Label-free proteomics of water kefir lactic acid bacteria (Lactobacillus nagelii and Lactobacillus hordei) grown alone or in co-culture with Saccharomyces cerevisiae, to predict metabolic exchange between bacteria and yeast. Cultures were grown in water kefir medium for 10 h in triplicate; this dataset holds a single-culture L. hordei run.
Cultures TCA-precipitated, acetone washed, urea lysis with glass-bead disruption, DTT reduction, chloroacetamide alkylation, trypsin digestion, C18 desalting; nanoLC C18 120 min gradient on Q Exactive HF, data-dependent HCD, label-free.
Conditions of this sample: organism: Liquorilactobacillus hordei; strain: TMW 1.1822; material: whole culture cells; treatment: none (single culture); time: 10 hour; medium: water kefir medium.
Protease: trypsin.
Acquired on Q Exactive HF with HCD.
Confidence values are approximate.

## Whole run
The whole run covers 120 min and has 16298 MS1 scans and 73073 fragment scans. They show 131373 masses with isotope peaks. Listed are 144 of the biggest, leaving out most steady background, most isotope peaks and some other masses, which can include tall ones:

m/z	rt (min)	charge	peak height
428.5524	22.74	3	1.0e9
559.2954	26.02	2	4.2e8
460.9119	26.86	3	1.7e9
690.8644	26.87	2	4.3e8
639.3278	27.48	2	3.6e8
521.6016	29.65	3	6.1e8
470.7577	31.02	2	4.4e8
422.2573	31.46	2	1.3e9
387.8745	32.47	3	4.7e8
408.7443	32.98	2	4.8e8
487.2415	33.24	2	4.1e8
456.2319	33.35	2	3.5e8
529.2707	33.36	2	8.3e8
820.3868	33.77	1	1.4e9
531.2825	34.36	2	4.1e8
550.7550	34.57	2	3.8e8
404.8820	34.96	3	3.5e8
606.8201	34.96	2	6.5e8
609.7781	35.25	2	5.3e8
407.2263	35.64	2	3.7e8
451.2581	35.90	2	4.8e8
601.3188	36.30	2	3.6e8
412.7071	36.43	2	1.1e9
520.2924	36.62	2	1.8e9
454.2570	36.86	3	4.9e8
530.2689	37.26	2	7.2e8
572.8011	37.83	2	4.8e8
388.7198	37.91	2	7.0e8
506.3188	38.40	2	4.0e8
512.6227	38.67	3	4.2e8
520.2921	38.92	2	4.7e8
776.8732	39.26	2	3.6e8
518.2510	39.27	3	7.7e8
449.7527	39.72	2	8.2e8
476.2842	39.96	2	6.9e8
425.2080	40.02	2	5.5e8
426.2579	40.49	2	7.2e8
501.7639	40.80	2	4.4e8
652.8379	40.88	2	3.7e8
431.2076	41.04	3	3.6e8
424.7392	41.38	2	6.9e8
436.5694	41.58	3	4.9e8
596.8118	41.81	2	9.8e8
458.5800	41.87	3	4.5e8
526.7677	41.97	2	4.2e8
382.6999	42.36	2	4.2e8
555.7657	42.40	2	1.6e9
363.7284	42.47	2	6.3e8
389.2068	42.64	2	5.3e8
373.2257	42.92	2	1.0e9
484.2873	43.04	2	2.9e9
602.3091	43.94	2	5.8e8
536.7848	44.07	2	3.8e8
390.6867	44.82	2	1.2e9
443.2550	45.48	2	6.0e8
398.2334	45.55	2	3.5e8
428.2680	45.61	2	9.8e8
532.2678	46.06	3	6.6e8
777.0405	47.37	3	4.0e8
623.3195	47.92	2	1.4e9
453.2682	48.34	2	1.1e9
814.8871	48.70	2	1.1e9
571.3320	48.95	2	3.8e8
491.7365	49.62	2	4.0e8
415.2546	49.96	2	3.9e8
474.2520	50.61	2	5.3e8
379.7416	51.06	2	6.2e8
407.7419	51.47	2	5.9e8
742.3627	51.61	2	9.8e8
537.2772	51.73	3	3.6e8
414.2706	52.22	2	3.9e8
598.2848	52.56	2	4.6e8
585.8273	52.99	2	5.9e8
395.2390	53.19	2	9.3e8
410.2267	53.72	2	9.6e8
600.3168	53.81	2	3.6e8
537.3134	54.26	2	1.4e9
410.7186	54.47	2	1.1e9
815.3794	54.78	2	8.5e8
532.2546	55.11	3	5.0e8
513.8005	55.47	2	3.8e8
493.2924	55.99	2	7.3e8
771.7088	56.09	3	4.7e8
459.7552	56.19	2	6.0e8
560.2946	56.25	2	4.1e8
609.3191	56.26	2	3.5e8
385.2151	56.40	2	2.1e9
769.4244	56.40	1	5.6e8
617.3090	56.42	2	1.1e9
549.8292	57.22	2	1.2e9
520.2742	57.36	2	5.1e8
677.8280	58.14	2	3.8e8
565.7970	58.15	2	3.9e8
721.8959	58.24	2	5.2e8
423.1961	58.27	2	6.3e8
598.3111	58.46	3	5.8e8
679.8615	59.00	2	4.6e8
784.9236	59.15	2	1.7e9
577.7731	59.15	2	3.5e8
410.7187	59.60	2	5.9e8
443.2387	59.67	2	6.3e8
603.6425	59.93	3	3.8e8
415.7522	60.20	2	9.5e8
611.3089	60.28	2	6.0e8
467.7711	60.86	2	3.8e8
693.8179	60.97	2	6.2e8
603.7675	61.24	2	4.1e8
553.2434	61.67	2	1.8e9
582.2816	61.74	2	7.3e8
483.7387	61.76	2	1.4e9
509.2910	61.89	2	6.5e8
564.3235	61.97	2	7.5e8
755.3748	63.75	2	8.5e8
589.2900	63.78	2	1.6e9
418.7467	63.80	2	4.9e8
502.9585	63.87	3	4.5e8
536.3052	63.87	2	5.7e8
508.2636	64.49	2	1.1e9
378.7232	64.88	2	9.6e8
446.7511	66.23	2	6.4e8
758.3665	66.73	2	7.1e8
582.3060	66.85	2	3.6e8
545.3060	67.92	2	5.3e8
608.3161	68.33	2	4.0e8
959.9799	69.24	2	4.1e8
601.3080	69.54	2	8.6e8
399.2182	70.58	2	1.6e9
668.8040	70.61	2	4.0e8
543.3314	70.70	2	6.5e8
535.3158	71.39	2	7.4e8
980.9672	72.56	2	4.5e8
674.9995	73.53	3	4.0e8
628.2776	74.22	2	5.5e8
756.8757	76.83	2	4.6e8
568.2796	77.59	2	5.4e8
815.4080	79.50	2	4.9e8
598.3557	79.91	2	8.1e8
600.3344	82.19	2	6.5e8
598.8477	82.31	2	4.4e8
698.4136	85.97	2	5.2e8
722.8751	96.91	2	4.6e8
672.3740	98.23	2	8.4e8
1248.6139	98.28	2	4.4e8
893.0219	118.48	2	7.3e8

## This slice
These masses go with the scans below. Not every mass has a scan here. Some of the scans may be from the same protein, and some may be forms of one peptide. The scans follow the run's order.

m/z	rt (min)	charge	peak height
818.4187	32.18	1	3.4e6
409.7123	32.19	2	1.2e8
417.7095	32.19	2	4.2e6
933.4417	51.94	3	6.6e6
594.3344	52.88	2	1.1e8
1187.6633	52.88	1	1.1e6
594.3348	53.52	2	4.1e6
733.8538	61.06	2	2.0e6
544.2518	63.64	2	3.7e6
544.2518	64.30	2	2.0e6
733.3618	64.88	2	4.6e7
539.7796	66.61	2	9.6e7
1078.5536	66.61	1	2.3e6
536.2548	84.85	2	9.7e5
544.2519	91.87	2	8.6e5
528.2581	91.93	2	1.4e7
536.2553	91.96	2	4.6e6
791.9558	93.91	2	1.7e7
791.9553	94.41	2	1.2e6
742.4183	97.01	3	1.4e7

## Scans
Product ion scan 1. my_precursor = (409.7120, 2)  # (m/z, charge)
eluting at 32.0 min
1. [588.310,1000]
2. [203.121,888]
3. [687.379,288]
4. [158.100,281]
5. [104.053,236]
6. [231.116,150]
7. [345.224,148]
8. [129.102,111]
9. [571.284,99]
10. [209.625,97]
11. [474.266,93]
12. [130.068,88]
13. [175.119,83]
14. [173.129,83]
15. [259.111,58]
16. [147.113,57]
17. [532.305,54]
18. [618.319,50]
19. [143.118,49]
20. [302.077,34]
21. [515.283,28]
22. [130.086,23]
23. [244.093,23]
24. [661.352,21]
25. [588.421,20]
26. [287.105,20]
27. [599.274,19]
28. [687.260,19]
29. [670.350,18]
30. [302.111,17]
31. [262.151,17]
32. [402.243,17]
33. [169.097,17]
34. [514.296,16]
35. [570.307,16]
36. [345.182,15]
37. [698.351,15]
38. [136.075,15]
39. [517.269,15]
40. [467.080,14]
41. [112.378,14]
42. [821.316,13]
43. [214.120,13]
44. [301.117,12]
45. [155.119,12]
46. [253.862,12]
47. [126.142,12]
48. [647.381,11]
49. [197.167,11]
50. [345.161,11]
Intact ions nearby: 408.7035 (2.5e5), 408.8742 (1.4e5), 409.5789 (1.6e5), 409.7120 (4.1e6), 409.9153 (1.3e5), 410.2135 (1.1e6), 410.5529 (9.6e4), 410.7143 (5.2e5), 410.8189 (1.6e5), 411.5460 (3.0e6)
Candidates:
* MVNEGIR, 99%
Protein: Translation initiation factor IF-3 (infC, A0A3Q8CA23, Liquorilactobacillus hordei)
Assigned peaks:
- 588.31: y(5)
- 203.12: a(2)
- 687.38: y(6)
- 104.05: immonium M
- 231.12: b(2)
- 345.22: y(3)
- 571.28: y(5)-NH3
- 474.27: y(4)
- 175.12: y(1)
- 244.09: internal-NE
- 670.35: y(6)-NH3
- 214.12: internal-VN
- 301.12: internal-NEG
- 345.16: b(3)

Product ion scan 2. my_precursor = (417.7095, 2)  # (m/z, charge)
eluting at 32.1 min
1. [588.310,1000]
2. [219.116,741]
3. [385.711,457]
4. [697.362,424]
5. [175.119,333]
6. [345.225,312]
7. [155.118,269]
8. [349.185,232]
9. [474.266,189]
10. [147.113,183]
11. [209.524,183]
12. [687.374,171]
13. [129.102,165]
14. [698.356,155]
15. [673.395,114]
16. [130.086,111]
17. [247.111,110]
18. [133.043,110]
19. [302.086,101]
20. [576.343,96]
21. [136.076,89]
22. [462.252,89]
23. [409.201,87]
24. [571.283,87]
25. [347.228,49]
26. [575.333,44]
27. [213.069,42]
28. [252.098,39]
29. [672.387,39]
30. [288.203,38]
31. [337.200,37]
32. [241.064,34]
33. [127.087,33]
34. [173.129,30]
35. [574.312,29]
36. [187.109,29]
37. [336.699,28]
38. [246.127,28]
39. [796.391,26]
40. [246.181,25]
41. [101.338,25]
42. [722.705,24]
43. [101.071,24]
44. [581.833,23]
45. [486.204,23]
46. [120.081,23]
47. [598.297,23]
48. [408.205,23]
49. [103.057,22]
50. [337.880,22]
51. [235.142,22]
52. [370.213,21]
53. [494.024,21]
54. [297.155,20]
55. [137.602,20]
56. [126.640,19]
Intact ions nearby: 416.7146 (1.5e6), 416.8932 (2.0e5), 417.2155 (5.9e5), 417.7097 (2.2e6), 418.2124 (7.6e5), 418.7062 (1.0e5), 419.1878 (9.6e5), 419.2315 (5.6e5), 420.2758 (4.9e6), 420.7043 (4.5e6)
Against scan 1, the neutral mass is about 16.00 Da heavier. Shared peaks include that scan's y(1), y(3), y(4), y(5) and y(6). Shifted by that mass: that scan's b(2) to 247.11.
Candidates:
* M[Oxidation]VNEGIR, 99%
Protein: Translation initiation factor IF-3 (infC, A0A3Q8CA23, Liquorilactobacillus hordei)
Assigned peaks:
- 588.31: y(5)
- 219.12: a(2)
- 385.71: prec-CH4SO^2
- 175.12: y(1)
- 345.23: y(3)
- 474.27: y(4)
- 687.37: y(6)
- 247.11: b(2)
- 409.20: prec-NH3^2
- 571.28: y(5)-NH3
- 288.20: y(2)
- 297.16: b(3)-CH4SO

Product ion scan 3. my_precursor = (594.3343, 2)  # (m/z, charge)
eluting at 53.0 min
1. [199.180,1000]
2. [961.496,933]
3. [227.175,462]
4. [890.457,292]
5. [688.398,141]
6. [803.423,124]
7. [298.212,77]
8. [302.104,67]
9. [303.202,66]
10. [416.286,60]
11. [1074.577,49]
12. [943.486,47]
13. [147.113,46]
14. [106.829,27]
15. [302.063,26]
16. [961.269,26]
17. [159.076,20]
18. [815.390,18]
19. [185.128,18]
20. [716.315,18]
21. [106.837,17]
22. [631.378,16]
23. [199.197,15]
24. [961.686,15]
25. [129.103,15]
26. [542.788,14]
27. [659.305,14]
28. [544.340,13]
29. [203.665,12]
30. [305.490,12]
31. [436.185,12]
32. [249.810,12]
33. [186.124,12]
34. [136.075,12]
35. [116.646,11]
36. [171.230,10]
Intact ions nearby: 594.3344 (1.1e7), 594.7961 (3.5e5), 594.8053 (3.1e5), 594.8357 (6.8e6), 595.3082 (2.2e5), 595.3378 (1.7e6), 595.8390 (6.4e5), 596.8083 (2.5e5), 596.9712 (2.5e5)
Candidates:
* LIASDGSQLGVK, 99%
Protein: Translation initiation factor IF-3 (infC, A0A3Q8CA23, Liquorilactobacillus hordei)
Assigned peaks:
- 199.18: a(2)
- 961.50: y(10)
- 227.18: b(2)
- 890.46: y(9)
- 688.40: y(7)
- 803.42: y(8)
- 298.21: b(3)
- 303.20: y(3)
- 416.29: y(4)
- 1074.58: y(11)
- 943.49: y(10)-H2O
- 147.11: y(1)
- 159.08: internal-AS
- 185.13: internal-IA
- 631.38: y(6)
- 129.10: y(1)-H2O
- 544.34: y(5)

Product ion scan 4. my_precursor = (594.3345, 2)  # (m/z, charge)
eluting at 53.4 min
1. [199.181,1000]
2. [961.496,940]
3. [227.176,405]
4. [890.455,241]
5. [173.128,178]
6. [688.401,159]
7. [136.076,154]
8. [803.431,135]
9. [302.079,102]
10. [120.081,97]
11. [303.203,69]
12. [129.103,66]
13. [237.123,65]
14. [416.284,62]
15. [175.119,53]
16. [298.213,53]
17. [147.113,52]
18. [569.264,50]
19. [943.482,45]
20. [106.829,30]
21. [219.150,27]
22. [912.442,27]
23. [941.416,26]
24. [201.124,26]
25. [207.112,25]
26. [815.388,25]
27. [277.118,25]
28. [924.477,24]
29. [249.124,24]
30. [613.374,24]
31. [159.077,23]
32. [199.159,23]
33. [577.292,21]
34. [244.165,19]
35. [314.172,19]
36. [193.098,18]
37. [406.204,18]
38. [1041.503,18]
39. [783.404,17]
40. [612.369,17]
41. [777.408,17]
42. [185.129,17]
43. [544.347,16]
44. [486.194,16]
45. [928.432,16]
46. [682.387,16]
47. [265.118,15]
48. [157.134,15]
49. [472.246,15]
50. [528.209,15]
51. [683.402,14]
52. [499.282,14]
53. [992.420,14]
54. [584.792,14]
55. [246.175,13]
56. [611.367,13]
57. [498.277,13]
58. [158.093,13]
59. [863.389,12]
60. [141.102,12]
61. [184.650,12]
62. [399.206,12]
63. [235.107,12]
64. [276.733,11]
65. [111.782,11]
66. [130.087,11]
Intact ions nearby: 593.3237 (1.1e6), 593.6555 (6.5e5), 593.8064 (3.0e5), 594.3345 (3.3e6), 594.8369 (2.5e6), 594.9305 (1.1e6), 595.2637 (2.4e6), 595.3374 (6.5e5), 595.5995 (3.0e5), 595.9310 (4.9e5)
Same precursor as scan 3 and at about the same time. Recurring here: that scan's y(1), y(3), y(4), y(5), y(7), y(8), y(9) and y(10).
Candidates:
* LIASDGSQLGVK, 99%
Protein: Translation initiation factor IF-3 (infC, A0A3Q8CA23, Liquorilactobacillus hordei)
Assigned peaks:
- 199.18: a(2)
- 961.50: y(10)
- 227.18: b(2)
- 890.46: y(9)
- 688.40: y(7)
- 803.43: y(8)
- 303.20: y(3)
- 129.10: y(1)-H2O
- 416.28: y(4)
- 298.21: b(3)
- 147.11: y(1)
- 943.48: y(10)-H2O
- 924.48: b(10)-H2O
- 159.08: internal-AS
- 185.13: internal-IA
- 544.35: y(5)
- 157.13: internal-IA-CO
- 472.25: y(10)-H2O^2
- 130.09: y(1)-NH3

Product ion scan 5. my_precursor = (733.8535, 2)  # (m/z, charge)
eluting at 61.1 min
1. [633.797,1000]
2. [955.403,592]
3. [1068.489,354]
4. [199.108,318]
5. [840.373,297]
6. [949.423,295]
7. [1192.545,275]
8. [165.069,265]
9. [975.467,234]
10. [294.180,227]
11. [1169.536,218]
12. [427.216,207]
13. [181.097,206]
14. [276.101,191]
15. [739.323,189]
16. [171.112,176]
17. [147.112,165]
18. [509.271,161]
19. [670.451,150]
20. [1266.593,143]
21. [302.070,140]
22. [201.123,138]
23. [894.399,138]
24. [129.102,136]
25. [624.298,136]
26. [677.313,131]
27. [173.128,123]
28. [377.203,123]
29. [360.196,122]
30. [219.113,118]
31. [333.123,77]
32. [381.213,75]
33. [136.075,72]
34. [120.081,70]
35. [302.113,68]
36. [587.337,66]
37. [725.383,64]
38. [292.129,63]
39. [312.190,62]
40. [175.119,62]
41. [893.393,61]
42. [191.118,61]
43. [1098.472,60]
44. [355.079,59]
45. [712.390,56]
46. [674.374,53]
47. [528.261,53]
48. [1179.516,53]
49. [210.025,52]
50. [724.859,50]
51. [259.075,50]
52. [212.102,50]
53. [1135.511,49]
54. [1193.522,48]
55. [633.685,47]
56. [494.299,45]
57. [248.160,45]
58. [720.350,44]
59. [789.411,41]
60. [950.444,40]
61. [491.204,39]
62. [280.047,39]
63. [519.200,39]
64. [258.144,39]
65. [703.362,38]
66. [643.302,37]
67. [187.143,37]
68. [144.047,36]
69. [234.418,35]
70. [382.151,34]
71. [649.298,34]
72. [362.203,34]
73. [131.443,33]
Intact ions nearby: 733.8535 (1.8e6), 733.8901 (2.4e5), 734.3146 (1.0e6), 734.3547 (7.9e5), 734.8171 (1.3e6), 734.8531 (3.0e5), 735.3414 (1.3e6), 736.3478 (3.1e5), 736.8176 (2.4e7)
Candidates:
* LSPTIDTN[Deamidated]DFNTK, 99%
Protein: Translation initiation factor IF-3 (infC, A0A3Q8CA23, Liquorilactobacillus hordei)
Assigned peaks:
- 633.80: y(11)^2
- 955.40: y(8)
- 1068.49: y(9)
- 199.11: internal-PT
- 840.37: y(7)
- 294.18: internal-PTI-H2O
- 1169.54: y(10)
- 427.22: internal-PTID
- 181.10: internal-PT-H2O
- 739.32: y(6)
- 171.11: internal-PT-CO
- 147.11: y(1)
- 509.27: y(4)
- 1266.59: y(11)
- 201.12: b(2)
- 129.10: y(1)-H2O
- 624.30: y(5)
- 677.31: y(12)^2
- 173.13: a(2)
- 381.21: b(4)-H2O
- 120.08: immonium F
- 312.19: internal-PTI
- 724.86: prec-H2O^2
- 494.30: b(5)-H2O
- 248.16: y(2)
- 362.20: y(3)

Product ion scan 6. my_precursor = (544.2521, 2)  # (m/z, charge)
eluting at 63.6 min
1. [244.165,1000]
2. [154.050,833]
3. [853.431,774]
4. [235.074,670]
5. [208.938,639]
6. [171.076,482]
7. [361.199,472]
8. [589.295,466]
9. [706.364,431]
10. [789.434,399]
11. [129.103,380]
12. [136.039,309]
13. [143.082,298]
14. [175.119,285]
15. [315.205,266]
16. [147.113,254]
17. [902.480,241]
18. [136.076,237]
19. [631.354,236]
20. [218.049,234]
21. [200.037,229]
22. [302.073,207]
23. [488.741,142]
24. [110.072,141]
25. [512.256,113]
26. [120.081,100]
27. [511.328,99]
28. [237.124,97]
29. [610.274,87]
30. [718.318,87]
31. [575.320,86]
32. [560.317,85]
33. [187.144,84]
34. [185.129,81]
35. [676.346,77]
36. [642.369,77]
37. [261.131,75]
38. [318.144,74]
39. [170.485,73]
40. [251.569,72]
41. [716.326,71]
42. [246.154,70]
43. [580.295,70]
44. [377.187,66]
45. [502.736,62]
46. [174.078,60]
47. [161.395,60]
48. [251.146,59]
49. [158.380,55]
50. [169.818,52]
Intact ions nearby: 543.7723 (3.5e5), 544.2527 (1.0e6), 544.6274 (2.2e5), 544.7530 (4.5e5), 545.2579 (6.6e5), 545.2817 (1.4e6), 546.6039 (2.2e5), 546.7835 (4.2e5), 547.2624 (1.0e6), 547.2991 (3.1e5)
Candidates:
* SM[Oxidation]FMM[Oxidation]LAPK, 95%
Protein: Translation initiation factor IF-3 (infC, A0A3Q8CA23, Liquorilactobacillus hordei)
Assigned peaks:
- 244.17: y(2)
- 853.43: y(7)
- 235.07: b(2)
- 171.08: b(2)-CH4SO
- 706.36: y(6)
- 789.43: y(7)-CH4SO
- 129.10: y(1)-H2O
- 315.21: y(3)
- 147.11: y(1)
- 512.26: prec-CH4SO^2
- 120.08: immonium F
- 575.32: y(5)
- 642.37: y(6)-CH4SO
- 318.14: b(3)-CH4SO

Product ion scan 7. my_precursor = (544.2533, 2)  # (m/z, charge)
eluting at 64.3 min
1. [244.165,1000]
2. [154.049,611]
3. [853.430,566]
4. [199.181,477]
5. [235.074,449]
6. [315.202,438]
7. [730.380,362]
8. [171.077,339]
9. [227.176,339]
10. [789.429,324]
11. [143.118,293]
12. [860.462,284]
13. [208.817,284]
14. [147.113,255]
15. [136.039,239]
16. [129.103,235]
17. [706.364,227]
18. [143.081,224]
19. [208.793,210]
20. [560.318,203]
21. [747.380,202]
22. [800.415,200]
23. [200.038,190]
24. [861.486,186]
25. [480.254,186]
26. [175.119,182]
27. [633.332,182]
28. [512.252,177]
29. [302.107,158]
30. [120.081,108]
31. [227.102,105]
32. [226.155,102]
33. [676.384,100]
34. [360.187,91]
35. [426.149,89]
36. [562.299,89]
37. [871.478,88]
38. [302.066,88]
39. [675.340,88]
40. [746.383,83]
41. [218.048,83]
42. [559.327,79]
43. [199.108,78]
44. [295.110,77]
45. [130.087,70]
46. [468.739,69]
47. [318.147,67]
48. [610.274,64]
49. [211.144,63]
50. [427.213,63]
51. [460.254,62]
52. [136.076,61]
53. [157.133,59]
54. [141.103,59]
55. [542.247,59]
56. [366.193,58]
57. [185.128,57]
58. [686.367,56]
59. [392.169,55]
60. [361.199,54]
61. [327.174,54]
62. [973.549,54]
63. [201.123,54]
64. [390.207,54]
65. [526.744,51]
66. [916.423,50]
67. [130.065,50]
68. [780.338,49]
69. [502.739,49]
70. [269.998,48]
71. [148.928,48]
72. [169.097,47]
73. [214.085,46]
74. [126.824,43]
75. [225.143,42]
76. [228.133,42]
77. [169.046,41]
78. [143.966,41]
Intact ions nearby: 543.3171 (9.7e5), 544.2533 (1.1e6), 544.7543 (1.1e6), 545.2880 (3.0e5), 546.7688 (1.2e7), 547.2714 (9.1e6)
The same precursor as scan 6. A modification may sit on another residue here, which would move the fragments between the two sites. Recurring here: that scan's b(2), y(1), y(2), y(3), y(6) and y(7).
Candidates:
* SM[Oxidation]FM[Oxidation]MLAPK, 95%
Protein: Translation initiation factor IF-3 (infC, A0A3Q8CA23, Liquorilactobacillus hordei)
Assigned peaks:
- 244.17: y(2)
- 853.43: y(7)
- 235.07: b(2)
- 315.20: y(3)
- 171.08: b(2)-CH4SO
- 789.43: y(7)-CH4SO
- 147.11: y(1)
- 129.10: y(1)-H2O
- 706.36: y(6)
- 512.25: prec-CH4SO^2
- 120.08: immonium F
- 226.16: y(2)-H2O
- 426.15: internal-FM[Oxidation]M
- 559.33: y(5)
- 130.09: y(1)-NH3
- 318.15: b(3)-CH4SO
- 392.17: internal-M[Oxidation]ML
- 780.34: b(7)-CH4SO

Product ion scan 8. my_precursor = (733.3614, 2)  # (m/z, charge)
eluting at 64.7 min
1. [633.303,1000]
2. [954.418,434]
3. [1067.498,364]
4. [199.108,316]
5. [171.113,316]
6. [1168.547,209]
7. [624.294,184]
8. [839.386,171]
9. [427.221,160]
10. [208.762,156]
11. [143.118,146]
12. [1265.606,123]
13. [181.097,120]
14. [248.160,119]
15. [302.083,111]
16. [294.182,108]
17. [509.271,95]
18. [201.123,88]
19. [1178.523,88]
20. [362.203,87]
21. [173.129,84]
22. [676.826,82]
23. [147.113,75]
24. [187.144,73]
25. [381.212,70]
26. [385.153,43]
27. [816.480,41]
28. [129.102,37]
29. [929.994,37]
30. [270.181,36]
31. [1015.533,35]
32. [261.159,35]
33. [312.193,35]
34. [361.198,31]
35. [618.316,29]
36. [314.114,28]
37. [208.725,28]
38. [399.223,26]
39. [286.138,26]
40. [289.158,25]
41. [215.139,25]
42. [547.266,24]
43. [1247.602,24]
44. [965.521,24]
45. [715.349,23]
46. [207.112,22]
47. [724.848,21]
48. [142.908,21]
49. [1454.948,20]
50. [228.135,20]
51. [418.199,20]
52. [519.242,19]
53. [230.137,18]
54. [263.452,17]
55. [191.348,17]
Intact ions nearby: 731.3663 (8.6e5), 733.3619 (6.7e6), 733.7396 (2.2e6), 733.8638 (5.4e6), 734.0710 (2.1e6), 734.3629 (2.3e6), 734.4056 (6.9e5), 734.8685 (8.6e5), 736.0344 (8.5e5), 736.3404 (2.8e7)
Against scan 5, the neutral mass is about 0.98 Da lighter. The peaks in common include that scan's b(2), y(1), y(2), y(3), y(4) and y(5). Shifted by that mass: that scan's y(7) to 839.39, y(8) to 954.42, y(9) to 1067.50, y(10) to 1168.55, y(11) to 1265.61.
Candidates:
* LSPTIDTNDFNTK, 99%
Protein: Translation initiation factor IF-3 (infC, A0A3Q8CA23, Liquorilactobacillus hordei)
Assigned peaks:
- 633.30: y(11)^2
- 954.42: y(8)
- 1067.50: y(9)
- 199.11: internal-PT
- 171.11: internal-PT-CO
- 1168.55: y(10)
- 624.29: y(5)
- 839.39: y(7)
- 427.22: internal-PTID
- 1265.61: y(11)
- 181.10: internal-PT-H2O
- 248.16: y(2)
- 294.18: internal-PTI-H2O
- 509.27: y(4)
- 201.12: b(2)
- 362.20: y(3)
- 173.13: a(2)
- 676.83: y(12)^2
- 147.11: y(1)
- 187.14: internal-TI-CO
- 381.21: b(4)-H2O
- 129.10: y(1)-H2O
- 270.18: a(3)
- 312.19: internal-PTI
- 399.22: b(4)
- 286.14: internal-SPT
- 215.14: internal-TI
- 1247.60: y(11)-H2O
- 724.85: prec-NH3^2

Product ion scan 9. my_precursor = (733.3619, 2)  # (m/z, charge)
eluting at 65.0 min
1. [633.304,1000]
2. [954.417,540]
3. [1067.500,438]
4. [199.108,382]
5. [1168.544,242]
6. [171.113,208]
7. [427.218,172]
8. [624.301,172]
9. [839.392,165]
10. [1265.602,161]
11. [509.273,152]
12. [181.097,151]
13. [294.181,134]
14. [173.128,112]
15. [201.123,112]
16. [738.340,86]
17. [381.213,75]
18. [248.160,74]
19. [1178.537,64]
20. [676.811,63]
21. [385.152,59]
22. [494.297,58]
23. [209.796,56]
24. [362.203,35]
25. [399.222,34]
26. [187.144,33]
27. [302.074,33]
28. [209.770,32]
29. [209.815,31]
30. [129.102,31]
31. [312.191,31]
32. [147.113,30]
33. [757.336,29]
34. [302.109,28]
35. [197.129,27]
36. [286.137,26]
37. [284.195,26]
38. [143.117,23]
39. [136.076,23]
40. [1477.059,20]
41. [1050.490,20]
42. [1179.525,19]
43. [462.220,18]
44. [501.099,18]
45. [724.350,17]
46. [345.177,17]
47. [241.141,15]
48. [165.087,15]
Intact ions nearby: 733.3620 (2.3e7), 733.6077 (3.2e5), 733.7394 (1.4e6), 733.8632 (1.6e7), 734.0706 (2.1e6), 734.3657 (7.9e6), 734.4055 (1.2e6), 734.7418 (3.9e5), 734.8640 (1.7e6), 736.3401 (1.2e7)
The same precursor as scan 8 and at about the same time. Shared peaks include that scan's y(5), y(7), y(8), y(9), y(10), y(11), y(11)^2 and y(12)^2.
Candidates:
* LSPTIDTNDFNTK, 99%
Protein: Translation initiation factor IF-3 (infC, A0A3Q8CA23, Liquorilactobacillus hordei)
Assigned peaks:
- 633.30: y(11)^2
- 954.42: y(8)
- 1067.50: y(9)
- 199.11: internal-PT
- 1168.54: y(10)
- 171.11: internal-PT-CO
- 427.22: internal-PTID
- 624.30: y(5)
- 839.39: y(7)
- 1265.60: y(11)
- 509.27: y(4)
- 181.10: internal-PT-H2O
- 294.18: internal-PTI-H2O
- 173.13: a(2)
- 201.12: b(2)
- 738.34: y(6)
- 381.21: b(4)-H2O
- 248.16: y(2)
- 676.81: y(12)^2
- 494.30: b(5)-H2O
- 362.20: y(3)
- 399.22: b(4)
- 129.10: y(1)-H2O
- 312.19: internal-PTI
- 147.11: y(1)
- 286.14: internal-SPT
- 1050.49: y(9)-NH3
- 724.35: prec-H2O^2
- 345.18: y(3)-NH3

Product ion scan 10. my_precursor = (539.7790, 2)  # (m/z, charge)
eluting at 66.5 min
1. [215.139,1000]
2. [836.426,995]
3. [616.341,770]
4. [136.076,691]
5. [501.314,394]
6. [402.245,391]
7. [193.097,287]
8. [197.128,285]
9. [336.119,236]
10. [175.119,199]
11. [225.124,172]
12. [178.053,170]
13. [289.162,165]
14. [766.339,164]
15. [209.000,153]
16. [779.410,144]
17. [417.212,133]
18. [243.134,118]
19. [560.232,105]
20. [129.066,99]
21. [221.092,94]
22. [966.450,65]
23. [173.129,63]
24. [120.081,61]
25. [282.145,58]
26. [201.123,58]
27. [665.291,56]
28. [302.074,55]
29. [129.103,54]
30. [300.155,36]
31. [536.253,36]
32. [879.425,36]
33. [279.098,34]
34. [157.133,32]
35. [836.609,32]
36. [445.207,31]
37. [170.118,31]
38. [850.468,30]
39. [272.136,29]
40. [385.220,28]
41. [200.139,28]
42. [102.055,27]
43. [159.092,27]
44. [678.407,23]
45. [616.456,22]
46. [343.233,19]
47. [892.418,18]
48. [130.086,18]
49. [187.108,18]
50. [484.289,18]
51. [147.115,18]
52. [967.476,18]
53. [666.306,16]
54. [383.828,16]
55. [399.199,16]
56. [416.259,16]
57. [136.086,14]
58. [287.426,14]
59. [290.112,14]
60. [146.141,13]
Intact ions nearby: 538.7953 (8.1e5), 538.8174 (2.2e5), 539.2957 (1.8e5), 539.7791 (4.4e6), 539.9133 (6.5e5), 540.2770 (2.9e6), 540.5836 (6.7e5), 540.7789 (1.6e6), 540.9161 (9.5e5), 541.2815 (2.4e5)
Candidates:
* EIGYDVLNR, 99%
Protein: Translation initiation factor IF-3 (infC, A0A3Q8CA23, Liquorilactobacillus hordei)
Assigned peaks:
- 215.14: a(2)
- 836.43: y(7)
- 616.34: y(5)
- 136.08: immonium Y
- 501.31: y(4)
- 402.25: y(3)
- 193.10: internal-GY-CO
- 336.12: internal-GYD
- 175.12: y(1)
- 225.12: b(2)-H2O
- 289.16: y(2)
- 779.41: y(6)
- 243.13: b(2)
- 560.23: b(5)-H2O
- 221.09: internal-GY
- 282.15: b(3)-H2O
- 300.16: b(3)
- 279.10: internal-YD
- 445.21: b(4)-H2O
- 272.14: y(2)-NH3
- 385.22: y(3)-NH3
- 102.06: a(1)
- 484.29: y(4)-NH3

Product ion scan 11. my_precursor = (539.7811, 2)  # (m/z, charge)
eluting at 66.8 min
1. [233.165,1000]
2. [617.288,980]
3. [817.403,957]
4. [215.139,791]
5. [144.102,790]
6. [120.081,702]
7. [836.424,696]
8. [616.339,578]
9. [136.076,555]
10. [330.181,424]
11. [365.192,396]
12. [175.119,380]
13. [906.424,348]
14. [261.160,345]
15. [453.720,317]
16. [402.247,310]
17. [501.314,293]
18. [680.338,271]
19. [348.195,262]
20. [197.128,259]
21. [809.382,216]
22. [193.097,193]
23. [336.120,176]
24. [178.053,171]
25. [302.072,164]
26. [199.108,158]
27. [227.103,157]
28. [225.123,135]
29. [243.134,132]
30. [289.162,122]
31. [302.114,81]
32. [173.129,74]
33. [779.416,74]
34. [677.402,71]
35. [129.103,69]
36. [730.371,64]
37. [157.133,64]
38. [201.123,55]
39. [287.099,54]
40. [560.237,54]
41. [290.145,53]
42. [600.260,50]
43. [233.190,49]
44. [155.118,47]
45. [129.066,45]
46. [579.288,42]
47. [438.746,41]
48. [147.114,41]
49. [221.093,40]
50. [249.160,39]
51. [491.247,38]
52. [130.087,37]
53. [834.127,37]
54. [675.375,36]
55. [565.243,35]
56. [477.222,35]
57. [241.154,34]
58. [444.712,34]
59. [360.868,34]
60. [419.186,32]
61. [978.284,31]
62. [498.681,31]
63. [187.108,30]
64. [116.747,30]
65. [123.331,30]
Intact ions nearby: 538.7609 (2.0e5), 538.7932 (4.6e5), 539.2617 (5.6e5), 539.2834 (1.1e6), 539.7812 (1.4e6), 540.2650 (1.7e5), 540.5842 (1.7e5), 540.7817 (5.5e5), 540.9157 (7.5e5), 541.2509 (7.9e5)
Same precursor as scan 10 and at about the same time. The peaks in common include that scan's b(2), y(1), y(2), y(3), y(4), y(5) and y(7).
Candidates:
* EIGYDVLNR, 99%
Protein: Translation initiation factor IF-3 (infC, A0A3Q8CA23, Liquorilactobacillus hordei)
Assigned peaks:
- 215.14: a(2)
- 836.42: y(7)
- 616.34: y(5)
- 136.08: immonium Y
- 175.12: y(1)
- 402.25: y(3)
- 501.31: y(4)
- 336.12: internal-GYD
- 225.12: b(2)-H2O
- 243.13: b(2)
- 289.16: y(2)
- 560.24: b(5)-H2O
- 491.25: internal-YDVL

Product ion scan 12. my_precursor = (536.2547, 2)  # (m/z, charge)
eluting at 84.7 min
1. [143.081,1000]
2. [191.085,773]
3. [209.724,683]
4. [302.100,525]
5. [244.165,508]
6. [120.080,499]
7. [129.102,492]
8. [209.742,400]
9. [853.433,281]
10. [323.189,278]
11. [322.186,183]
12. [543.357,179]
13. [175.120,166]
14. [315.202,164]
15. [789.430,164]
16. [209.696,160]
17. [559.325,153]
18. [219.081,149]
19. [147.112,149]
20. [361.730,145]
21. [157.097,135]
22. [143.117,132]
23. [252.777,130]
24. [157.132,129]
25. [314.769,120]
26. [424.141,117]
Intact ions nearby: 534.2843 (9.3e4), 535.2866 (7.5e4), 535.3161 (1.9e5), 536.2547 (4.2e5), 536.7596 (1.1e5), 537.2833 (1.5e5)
Against scan 6, this peptide measures about 15.99 Da lighter. Shared peaks include that scan's y(1), y(2), y(3) and y(7). Moved by the same mass: that scan's b(2) to 219.08, y(5) to 559.33.
Candidates:
* SMFM[Oxidation]MLAPK, 95%
Protein: Translation initiation factor IF-3 (infC, A0A3Q8CA23, Liquorilactobacillus hordei)
Assigned peaks:
- 191.09: a(2)
- 244.17: y(2)
- 120.08: immonium F
- 129.10: y(1)-H2O
- 853.43: y(7)
- 315.20: y(3)
- 789.43: y(7)-CH4SO
- 559.33: y(5)
- 219.08: b(2)
- 147.11: y(1)

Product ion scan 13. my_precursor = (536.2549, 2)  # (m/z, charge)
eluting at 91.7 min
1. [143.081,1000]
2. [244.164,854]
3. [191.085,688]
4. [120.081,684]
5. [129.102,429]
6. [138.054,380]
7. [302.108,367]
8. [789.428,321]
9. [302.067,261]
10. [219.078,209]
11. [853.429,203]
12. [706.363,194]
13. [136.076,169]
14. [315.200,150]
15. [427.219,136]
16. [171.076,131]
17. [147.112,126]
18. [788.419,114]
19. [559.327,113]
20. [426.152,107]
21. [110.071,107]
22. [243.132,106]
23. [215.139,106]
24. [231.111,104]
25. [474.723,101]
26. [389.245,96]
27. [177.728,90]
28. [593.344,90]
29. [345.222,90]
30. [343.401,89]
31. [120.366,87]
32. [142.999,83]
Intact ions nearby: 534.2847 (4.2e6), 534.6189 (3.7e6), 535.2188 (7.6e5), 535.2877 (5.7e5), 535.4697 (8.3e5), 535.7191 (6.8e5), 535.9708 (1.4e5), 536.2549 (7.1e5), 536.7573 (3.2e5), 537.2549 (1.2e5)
Same precursor as scan 12, but 7 min later. The peaks in common include scan 12's b(2), y(1), y(2), y(3), y(5) and y(7).
Candidates:
* SMFM[Oxidation]MLAPK, 95%
Protein: Translation initiation factor IF-3 (infC, A0A3Q8CA23, Liquorilactobacillus hordei)
Assigned peaks:
- 244.16: y(2)
- 191.09: a(2)
- 120.08: immonium F
- 129.10: y(1)-H2O
- 789.43: y(7)-CH4SO
- 219.08: b(2)
- 853.43: y(7)
- 706.36: y(6)
- 315.20: y(3)
- 427.22: y(7)^2
- 147.11: y(1)
- 559.33: y(5)
- 426.15: internal-MFM[Oxidation]

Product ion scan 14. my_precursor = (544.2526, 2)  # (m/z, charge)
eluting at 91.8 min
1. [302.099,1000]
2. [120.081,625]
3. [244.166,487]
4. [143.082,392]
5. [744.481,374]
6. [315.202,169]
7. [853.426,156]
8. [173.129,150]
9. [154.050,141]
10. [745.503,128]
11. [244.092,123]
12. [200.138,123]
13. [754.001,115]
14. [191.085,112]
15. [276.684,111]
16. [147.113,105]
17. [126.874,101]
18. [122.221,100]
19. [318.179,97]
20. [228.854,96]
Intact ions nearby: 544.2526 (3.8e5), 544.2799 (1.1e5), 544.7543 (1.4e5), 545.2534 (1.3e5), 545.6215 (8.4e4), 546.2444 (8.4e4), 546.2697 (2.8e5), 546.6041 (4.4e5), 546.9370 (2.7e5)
The same precursor as scan 6, but 28 min later. A modification may sit on another residue here, which would move the fragments between the two sites. Shared peaks include that scan's y(1), y(2), y(3) and y(7).
Candidates:
* SM[Oxidation]FM[Oxidation]MLAPK, 50%
* SM[Oxidation]FMM[Oxidation]LAPK, 40%
* SMFM[Oxidation]M[Oxidation]LAPK, 5%
Protein: Translation initiation factor IF-3 (infC, A0A3Q8CA23, Liquorilactobacillus hordei)
Assigned peaks (best match):
- 120.08: immonium F
- 244.17: y(2)
- 315.20: y(3)
- 853.43: y(7)
- 147.11: y(1)

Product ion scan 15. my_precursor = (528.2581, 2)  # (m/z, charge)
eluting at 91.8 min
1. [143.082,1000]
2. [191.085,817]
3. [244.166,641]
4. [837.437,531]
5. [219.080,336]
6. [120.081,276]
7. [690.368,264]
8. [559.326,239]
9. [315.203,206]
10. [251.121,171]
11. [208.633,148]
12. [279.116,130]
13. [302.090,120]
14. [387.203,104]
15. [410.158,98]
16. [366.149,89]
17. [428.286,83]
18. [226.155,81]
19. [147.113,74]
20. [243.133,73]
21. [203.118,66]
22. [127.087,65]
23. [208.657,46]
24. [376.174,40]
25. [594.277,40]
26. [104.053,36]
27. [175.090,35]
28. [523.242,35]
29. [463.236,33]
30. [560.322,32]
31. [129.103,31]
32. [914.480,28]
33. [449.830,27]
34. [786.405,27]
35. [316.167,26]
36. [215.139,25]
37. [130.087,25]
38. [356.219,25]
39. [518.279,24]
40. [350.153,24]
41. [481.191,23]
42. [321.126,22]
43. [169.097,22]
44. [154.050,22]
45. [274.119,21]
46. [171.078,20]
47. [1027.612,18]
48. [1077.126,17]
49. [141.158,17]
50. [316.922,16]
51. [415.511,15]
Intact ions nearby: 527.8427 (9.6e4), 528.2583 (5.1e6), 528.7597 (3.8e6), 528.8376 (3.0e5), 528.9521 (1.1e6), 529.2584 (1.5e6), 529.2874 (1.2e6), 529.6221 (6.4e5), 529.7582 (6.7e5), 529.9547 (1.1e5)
Against scan 12, the neutral mass is about 15.99 Da lighter. Shared peaks include that scan's b(2), y(1), y(2), y(3) and y(5). Moved by the same mass: that scan's y(7) to 837.44.
Candidates:
* SMFMMLAPK, 99%
Protein: Translation initiation factor IF-3 (infC, A0A3Q8CA23, Liquorilactobacillus hordei)
Assigned peaks:
- 191.09: a(2)
- 244.17: y(2)
- 837.44: y(7)
- 219.08: b(2)
- 120.08: immonium F
- 690.37: y(6)
- 559.33: y(5)
- 315.20: y(3)
- 251.12: internal-MF-CO
- 279.12: internal-MF
- 410.16: internal-MFM
- 366.15: b(3)
- 428.29: y(4)
- 226.16: y(2)-H2O
- 147.11: y(1)
- 376.17: internal-MML
- 104.05: immonium M
- 523.24: internal-FMML
- 129.10: y(1)-H2O
- 316.17: internal-MLA
- 130.09: y(1)-NH3
- 169.10: internal-AP

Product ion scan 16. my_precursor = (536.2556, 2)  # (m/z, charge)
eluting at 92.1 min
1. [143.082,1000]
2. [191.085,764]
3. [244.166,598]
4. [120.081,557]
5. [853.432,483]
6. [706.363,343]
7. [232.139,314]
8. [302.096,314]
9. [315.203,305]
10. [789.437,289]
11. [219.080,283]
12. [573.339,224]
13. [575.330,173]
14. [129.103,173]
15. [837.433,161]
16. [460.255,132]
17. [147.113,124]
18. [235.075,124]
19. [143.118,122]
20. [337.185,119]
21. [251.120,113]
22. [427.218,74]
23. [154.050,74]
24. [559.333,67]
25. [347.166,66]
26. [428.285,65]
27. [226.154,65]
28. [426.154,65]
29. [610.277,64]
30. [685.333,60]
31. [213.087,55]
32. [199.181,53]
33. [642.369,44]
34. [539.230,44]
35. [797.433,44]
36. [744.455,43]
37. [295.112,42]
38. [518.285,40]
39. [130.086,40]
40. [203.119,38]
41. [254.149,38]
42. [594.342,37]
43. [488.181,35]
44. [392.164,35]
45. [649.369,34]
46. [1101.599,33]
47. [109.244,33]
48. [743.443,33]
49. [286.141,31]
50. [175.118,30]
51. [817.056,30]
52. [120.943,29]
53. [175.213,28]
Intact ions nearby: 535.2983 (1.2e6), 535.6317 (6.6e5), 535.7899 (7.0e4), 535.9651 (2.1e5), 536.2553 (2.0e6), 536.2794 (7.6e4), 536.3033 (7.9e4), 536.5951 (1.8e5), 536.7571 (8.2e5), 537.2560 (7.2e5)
Same precursor as scan 13 and at about the same time. Shared peaks include scan 13's b(2), y(1), y(2), y(3), y(5), y(6), y(7) and y(7)^2.
Candidates:
* SMFM[Oxidation]MLAPK, 60%
* SMFMM[Oxidation]LAPK, 40%
Protein: Translation initiation factor IF-3 (infC, A0A3Q8CA23, Liquorilactobacillus hordei)
Assigned peaks (best match):
- 191.09: a(2)
- 244.17: y(2)
- 120.08: immonium F
- 853.43: y(7)
- 706.36: y(6)
- 315.20: y(3)
- 789.44: y(7)-CH4SO
- 219.08: b(2)
- 129.10: y(1)-H2O
- 147.11: y(1)
- 427.22: y(7)^2
- 559.33: y(5)
- 428.29: y(4)
- 226.15: y(2)-H2O
- 426.15: internal-MFM[Oxidation]
- 642.37: y(6)-CH4SO
- 295.11: internal-FM[Oxidation]
- 130.09: y(1)-NH3

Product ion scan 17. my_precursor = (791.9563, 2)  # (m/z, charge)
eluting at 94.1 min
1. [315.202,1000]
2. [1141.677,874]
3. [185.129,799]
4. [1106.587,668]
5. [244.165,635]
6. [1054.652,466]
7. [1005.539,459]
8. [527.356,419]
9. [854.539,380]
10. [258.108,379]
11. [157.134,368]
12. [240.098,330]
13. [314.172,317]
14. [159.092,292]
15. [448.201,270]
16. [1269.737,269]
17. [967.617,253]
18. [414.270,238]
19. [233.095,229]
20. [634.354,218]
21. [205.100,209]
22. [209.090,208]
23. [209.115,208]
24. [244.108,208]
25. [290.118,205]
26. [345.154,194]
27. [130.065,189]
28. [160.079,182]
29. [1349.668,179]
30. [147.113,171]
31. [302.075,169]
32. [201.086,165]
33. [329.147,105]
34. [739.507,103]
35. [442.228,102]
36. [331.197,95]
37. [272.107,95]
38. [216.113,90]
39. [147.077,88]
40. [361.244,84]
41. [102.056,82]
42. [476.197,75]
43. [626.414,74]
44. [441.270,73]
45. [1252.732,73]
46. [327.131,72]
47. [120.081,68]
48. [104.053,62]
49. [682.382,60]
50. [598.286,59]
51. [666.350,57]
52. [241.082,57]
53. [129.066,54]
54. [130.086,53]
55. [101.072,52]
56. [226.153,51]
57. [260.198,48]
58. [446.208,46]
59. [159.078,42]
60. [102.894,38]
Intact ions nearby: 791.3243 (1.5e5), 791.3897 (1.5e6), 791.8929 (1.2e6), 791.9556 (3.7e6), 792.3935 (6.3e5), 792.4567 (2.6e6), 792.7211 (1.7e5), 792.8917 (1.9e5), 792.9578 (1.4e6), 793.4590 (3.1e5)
Candidates:
* LAEQSSLDLVLVAPK, 99%
Protein: Translation initiation factor IF-3 (infC, A0A3Q8CA23, Liquorilactobacillus hordei)
Assigned peaks:
- 315.20: y(3)
- 1141.68: y(11)
- 185.13: b(2)
- 244.17: y(2)
- 1054.65: y(10)
- 527.36: y(5)
- 854.54: y(8)
- 258.11: internal-EQ
- 157.13: a(2)
- 240.10: internal-EQ-H2O
- 314.17: b(3)
- 1269.74: y(12)
- 967.62: y(9)
- 414.27: y(4)
- 147.11: y(1)
- 201.09: internal-AE
- 329.15: internal-AEQ
- 739.51: y(7)
- 442.23: b(4)
- 102.06: immonium E
- 626.41: y(6)
- 441.27: internal-LDLV
- 1252.73: y(12)-NH3
- 598.29: b(6)-H2O
- 130.09: y(1)-NH3
- 101.07: immonium Q
- 226.15: y(2)-H2O
Probably mixed in: MTGWTGSNLSWTLK (2+), giving b(2) 233.10, y(2) 260.20, b(3) 290.12, y(3) 361.24, b(4) 476.20, y(5) 634.35, y(9) 1005.54, y(10) 1106.59

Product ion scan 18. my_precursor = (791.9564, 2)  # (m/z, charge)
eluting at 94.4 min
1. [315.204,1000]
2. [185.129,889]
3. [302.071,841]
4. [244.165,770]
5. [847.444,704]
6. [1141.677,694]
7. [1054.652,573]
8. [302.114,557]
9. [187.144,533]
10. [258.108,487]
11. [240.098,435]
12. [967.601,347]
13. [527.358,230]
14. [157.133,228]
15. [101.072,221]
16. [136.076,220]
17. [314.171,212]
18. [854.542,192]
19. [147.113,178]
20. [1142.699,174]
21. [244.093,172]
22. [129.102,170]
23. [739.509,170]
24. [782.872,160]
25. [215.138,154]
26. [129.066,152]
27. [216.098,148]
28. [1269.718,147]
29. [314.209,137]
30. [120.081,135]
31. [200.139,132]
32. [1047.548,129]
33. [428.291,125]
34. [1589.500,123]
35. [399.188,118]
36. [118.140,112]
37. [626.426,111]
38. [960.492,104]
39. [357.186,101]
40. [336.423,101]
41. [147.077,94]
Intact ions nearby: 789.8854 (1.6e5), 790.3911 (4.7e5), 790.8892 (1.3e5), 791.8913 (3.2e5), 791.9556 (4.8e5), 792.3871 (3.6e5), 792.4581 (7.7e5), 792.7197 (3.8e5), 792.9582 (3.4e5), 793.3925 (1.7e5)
The same precursor as scan 17 and at about the same time. Shared peaks include scan 17's y(2), y(3), y(5), y(6), y(7), y(8), y(10) and y(11).
Candidates:
* LAEQSSLDLVLVAPK, 99%
Protein: Translation initiation factor IF-3 (infC, A0A3Q8CA23, Liquorilactobacillus hordei)
Assigned peaks:
- 315.20: y(3)
- 185.13: b(2)
- 244.17: y(2)
- 1141.68: y(11)
- 1054.65: y(10)
- 258.11: internal-EQ
- 240.10: internal-EQ-H2O
- 527.36: y(5)
- 157.13: a(2)
- 101.07: immonium Q
- 314.17: b(3)
- 854.54: y(8)
- 147.11: y(1)
- 129.10: y(1)-H2O
- 739.51: y(7)
- 216.10: internal-QS
- 626.43: y(6)

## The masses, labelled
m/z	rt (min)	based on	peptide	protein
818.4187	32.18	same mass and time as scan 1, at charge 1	MVNEGIR	infC
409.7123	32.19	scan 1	MVNEGIR	infC
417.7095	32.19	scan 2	M[Oxidation]VNEGIR	infC
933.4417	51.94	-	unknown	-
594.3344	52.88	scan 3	LIASDGSQLGVK	infC
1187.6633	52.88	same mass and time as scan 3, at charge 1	LIASDGSQLGVK	infC
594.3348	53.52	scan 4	LIASDGSQLGVK	infC
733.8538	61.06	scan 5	LSPTIDTN[Deamidated]DFNTK	infC
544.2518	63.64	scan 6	SM[Oxidation]FMM[Oxidation]LAPK	infC
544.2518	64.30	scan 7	SM[Oxidation]FM[Oxidation]MLAPK	infC
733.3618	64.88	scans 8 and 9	LSPTIDTNDFNTK	infC
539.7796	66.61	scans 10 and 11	EIGYDVLNR	infC
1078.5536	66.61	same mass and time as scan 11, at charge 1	EIGYDVLNR	infC
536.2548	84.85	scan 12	SMFM[Oxidation]MLAPK	infC
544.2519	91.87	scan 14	SM[Oxidation]FM[Oxidation]MLAPK (site uncertain)	infC
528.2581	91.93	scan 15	SMFMMLAPK	infC
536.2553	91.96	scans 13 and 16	SMFM[Oxidation]MLAPK	infC
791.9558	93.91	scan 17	LAEQSSLDLVLVAPK	infC
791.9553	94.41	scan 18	LAEQSSLDLVLVAPK	infC
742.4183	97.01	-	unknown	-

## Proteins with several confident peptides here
- Scans 1, 2, 3, 4, 5, 6, 7, 8, 9, 10, 11, 12, 13, 14, 15, 16, 17 and 18: 6 peptides of Translation initiation factor IF-3 (infC, A0A3Q8CA23, Liquorilactobacillus hordei). These scans cover residues 1-7, 13-24, 32-46, 85-97, 126-134 and 155-163 of its 166 residues.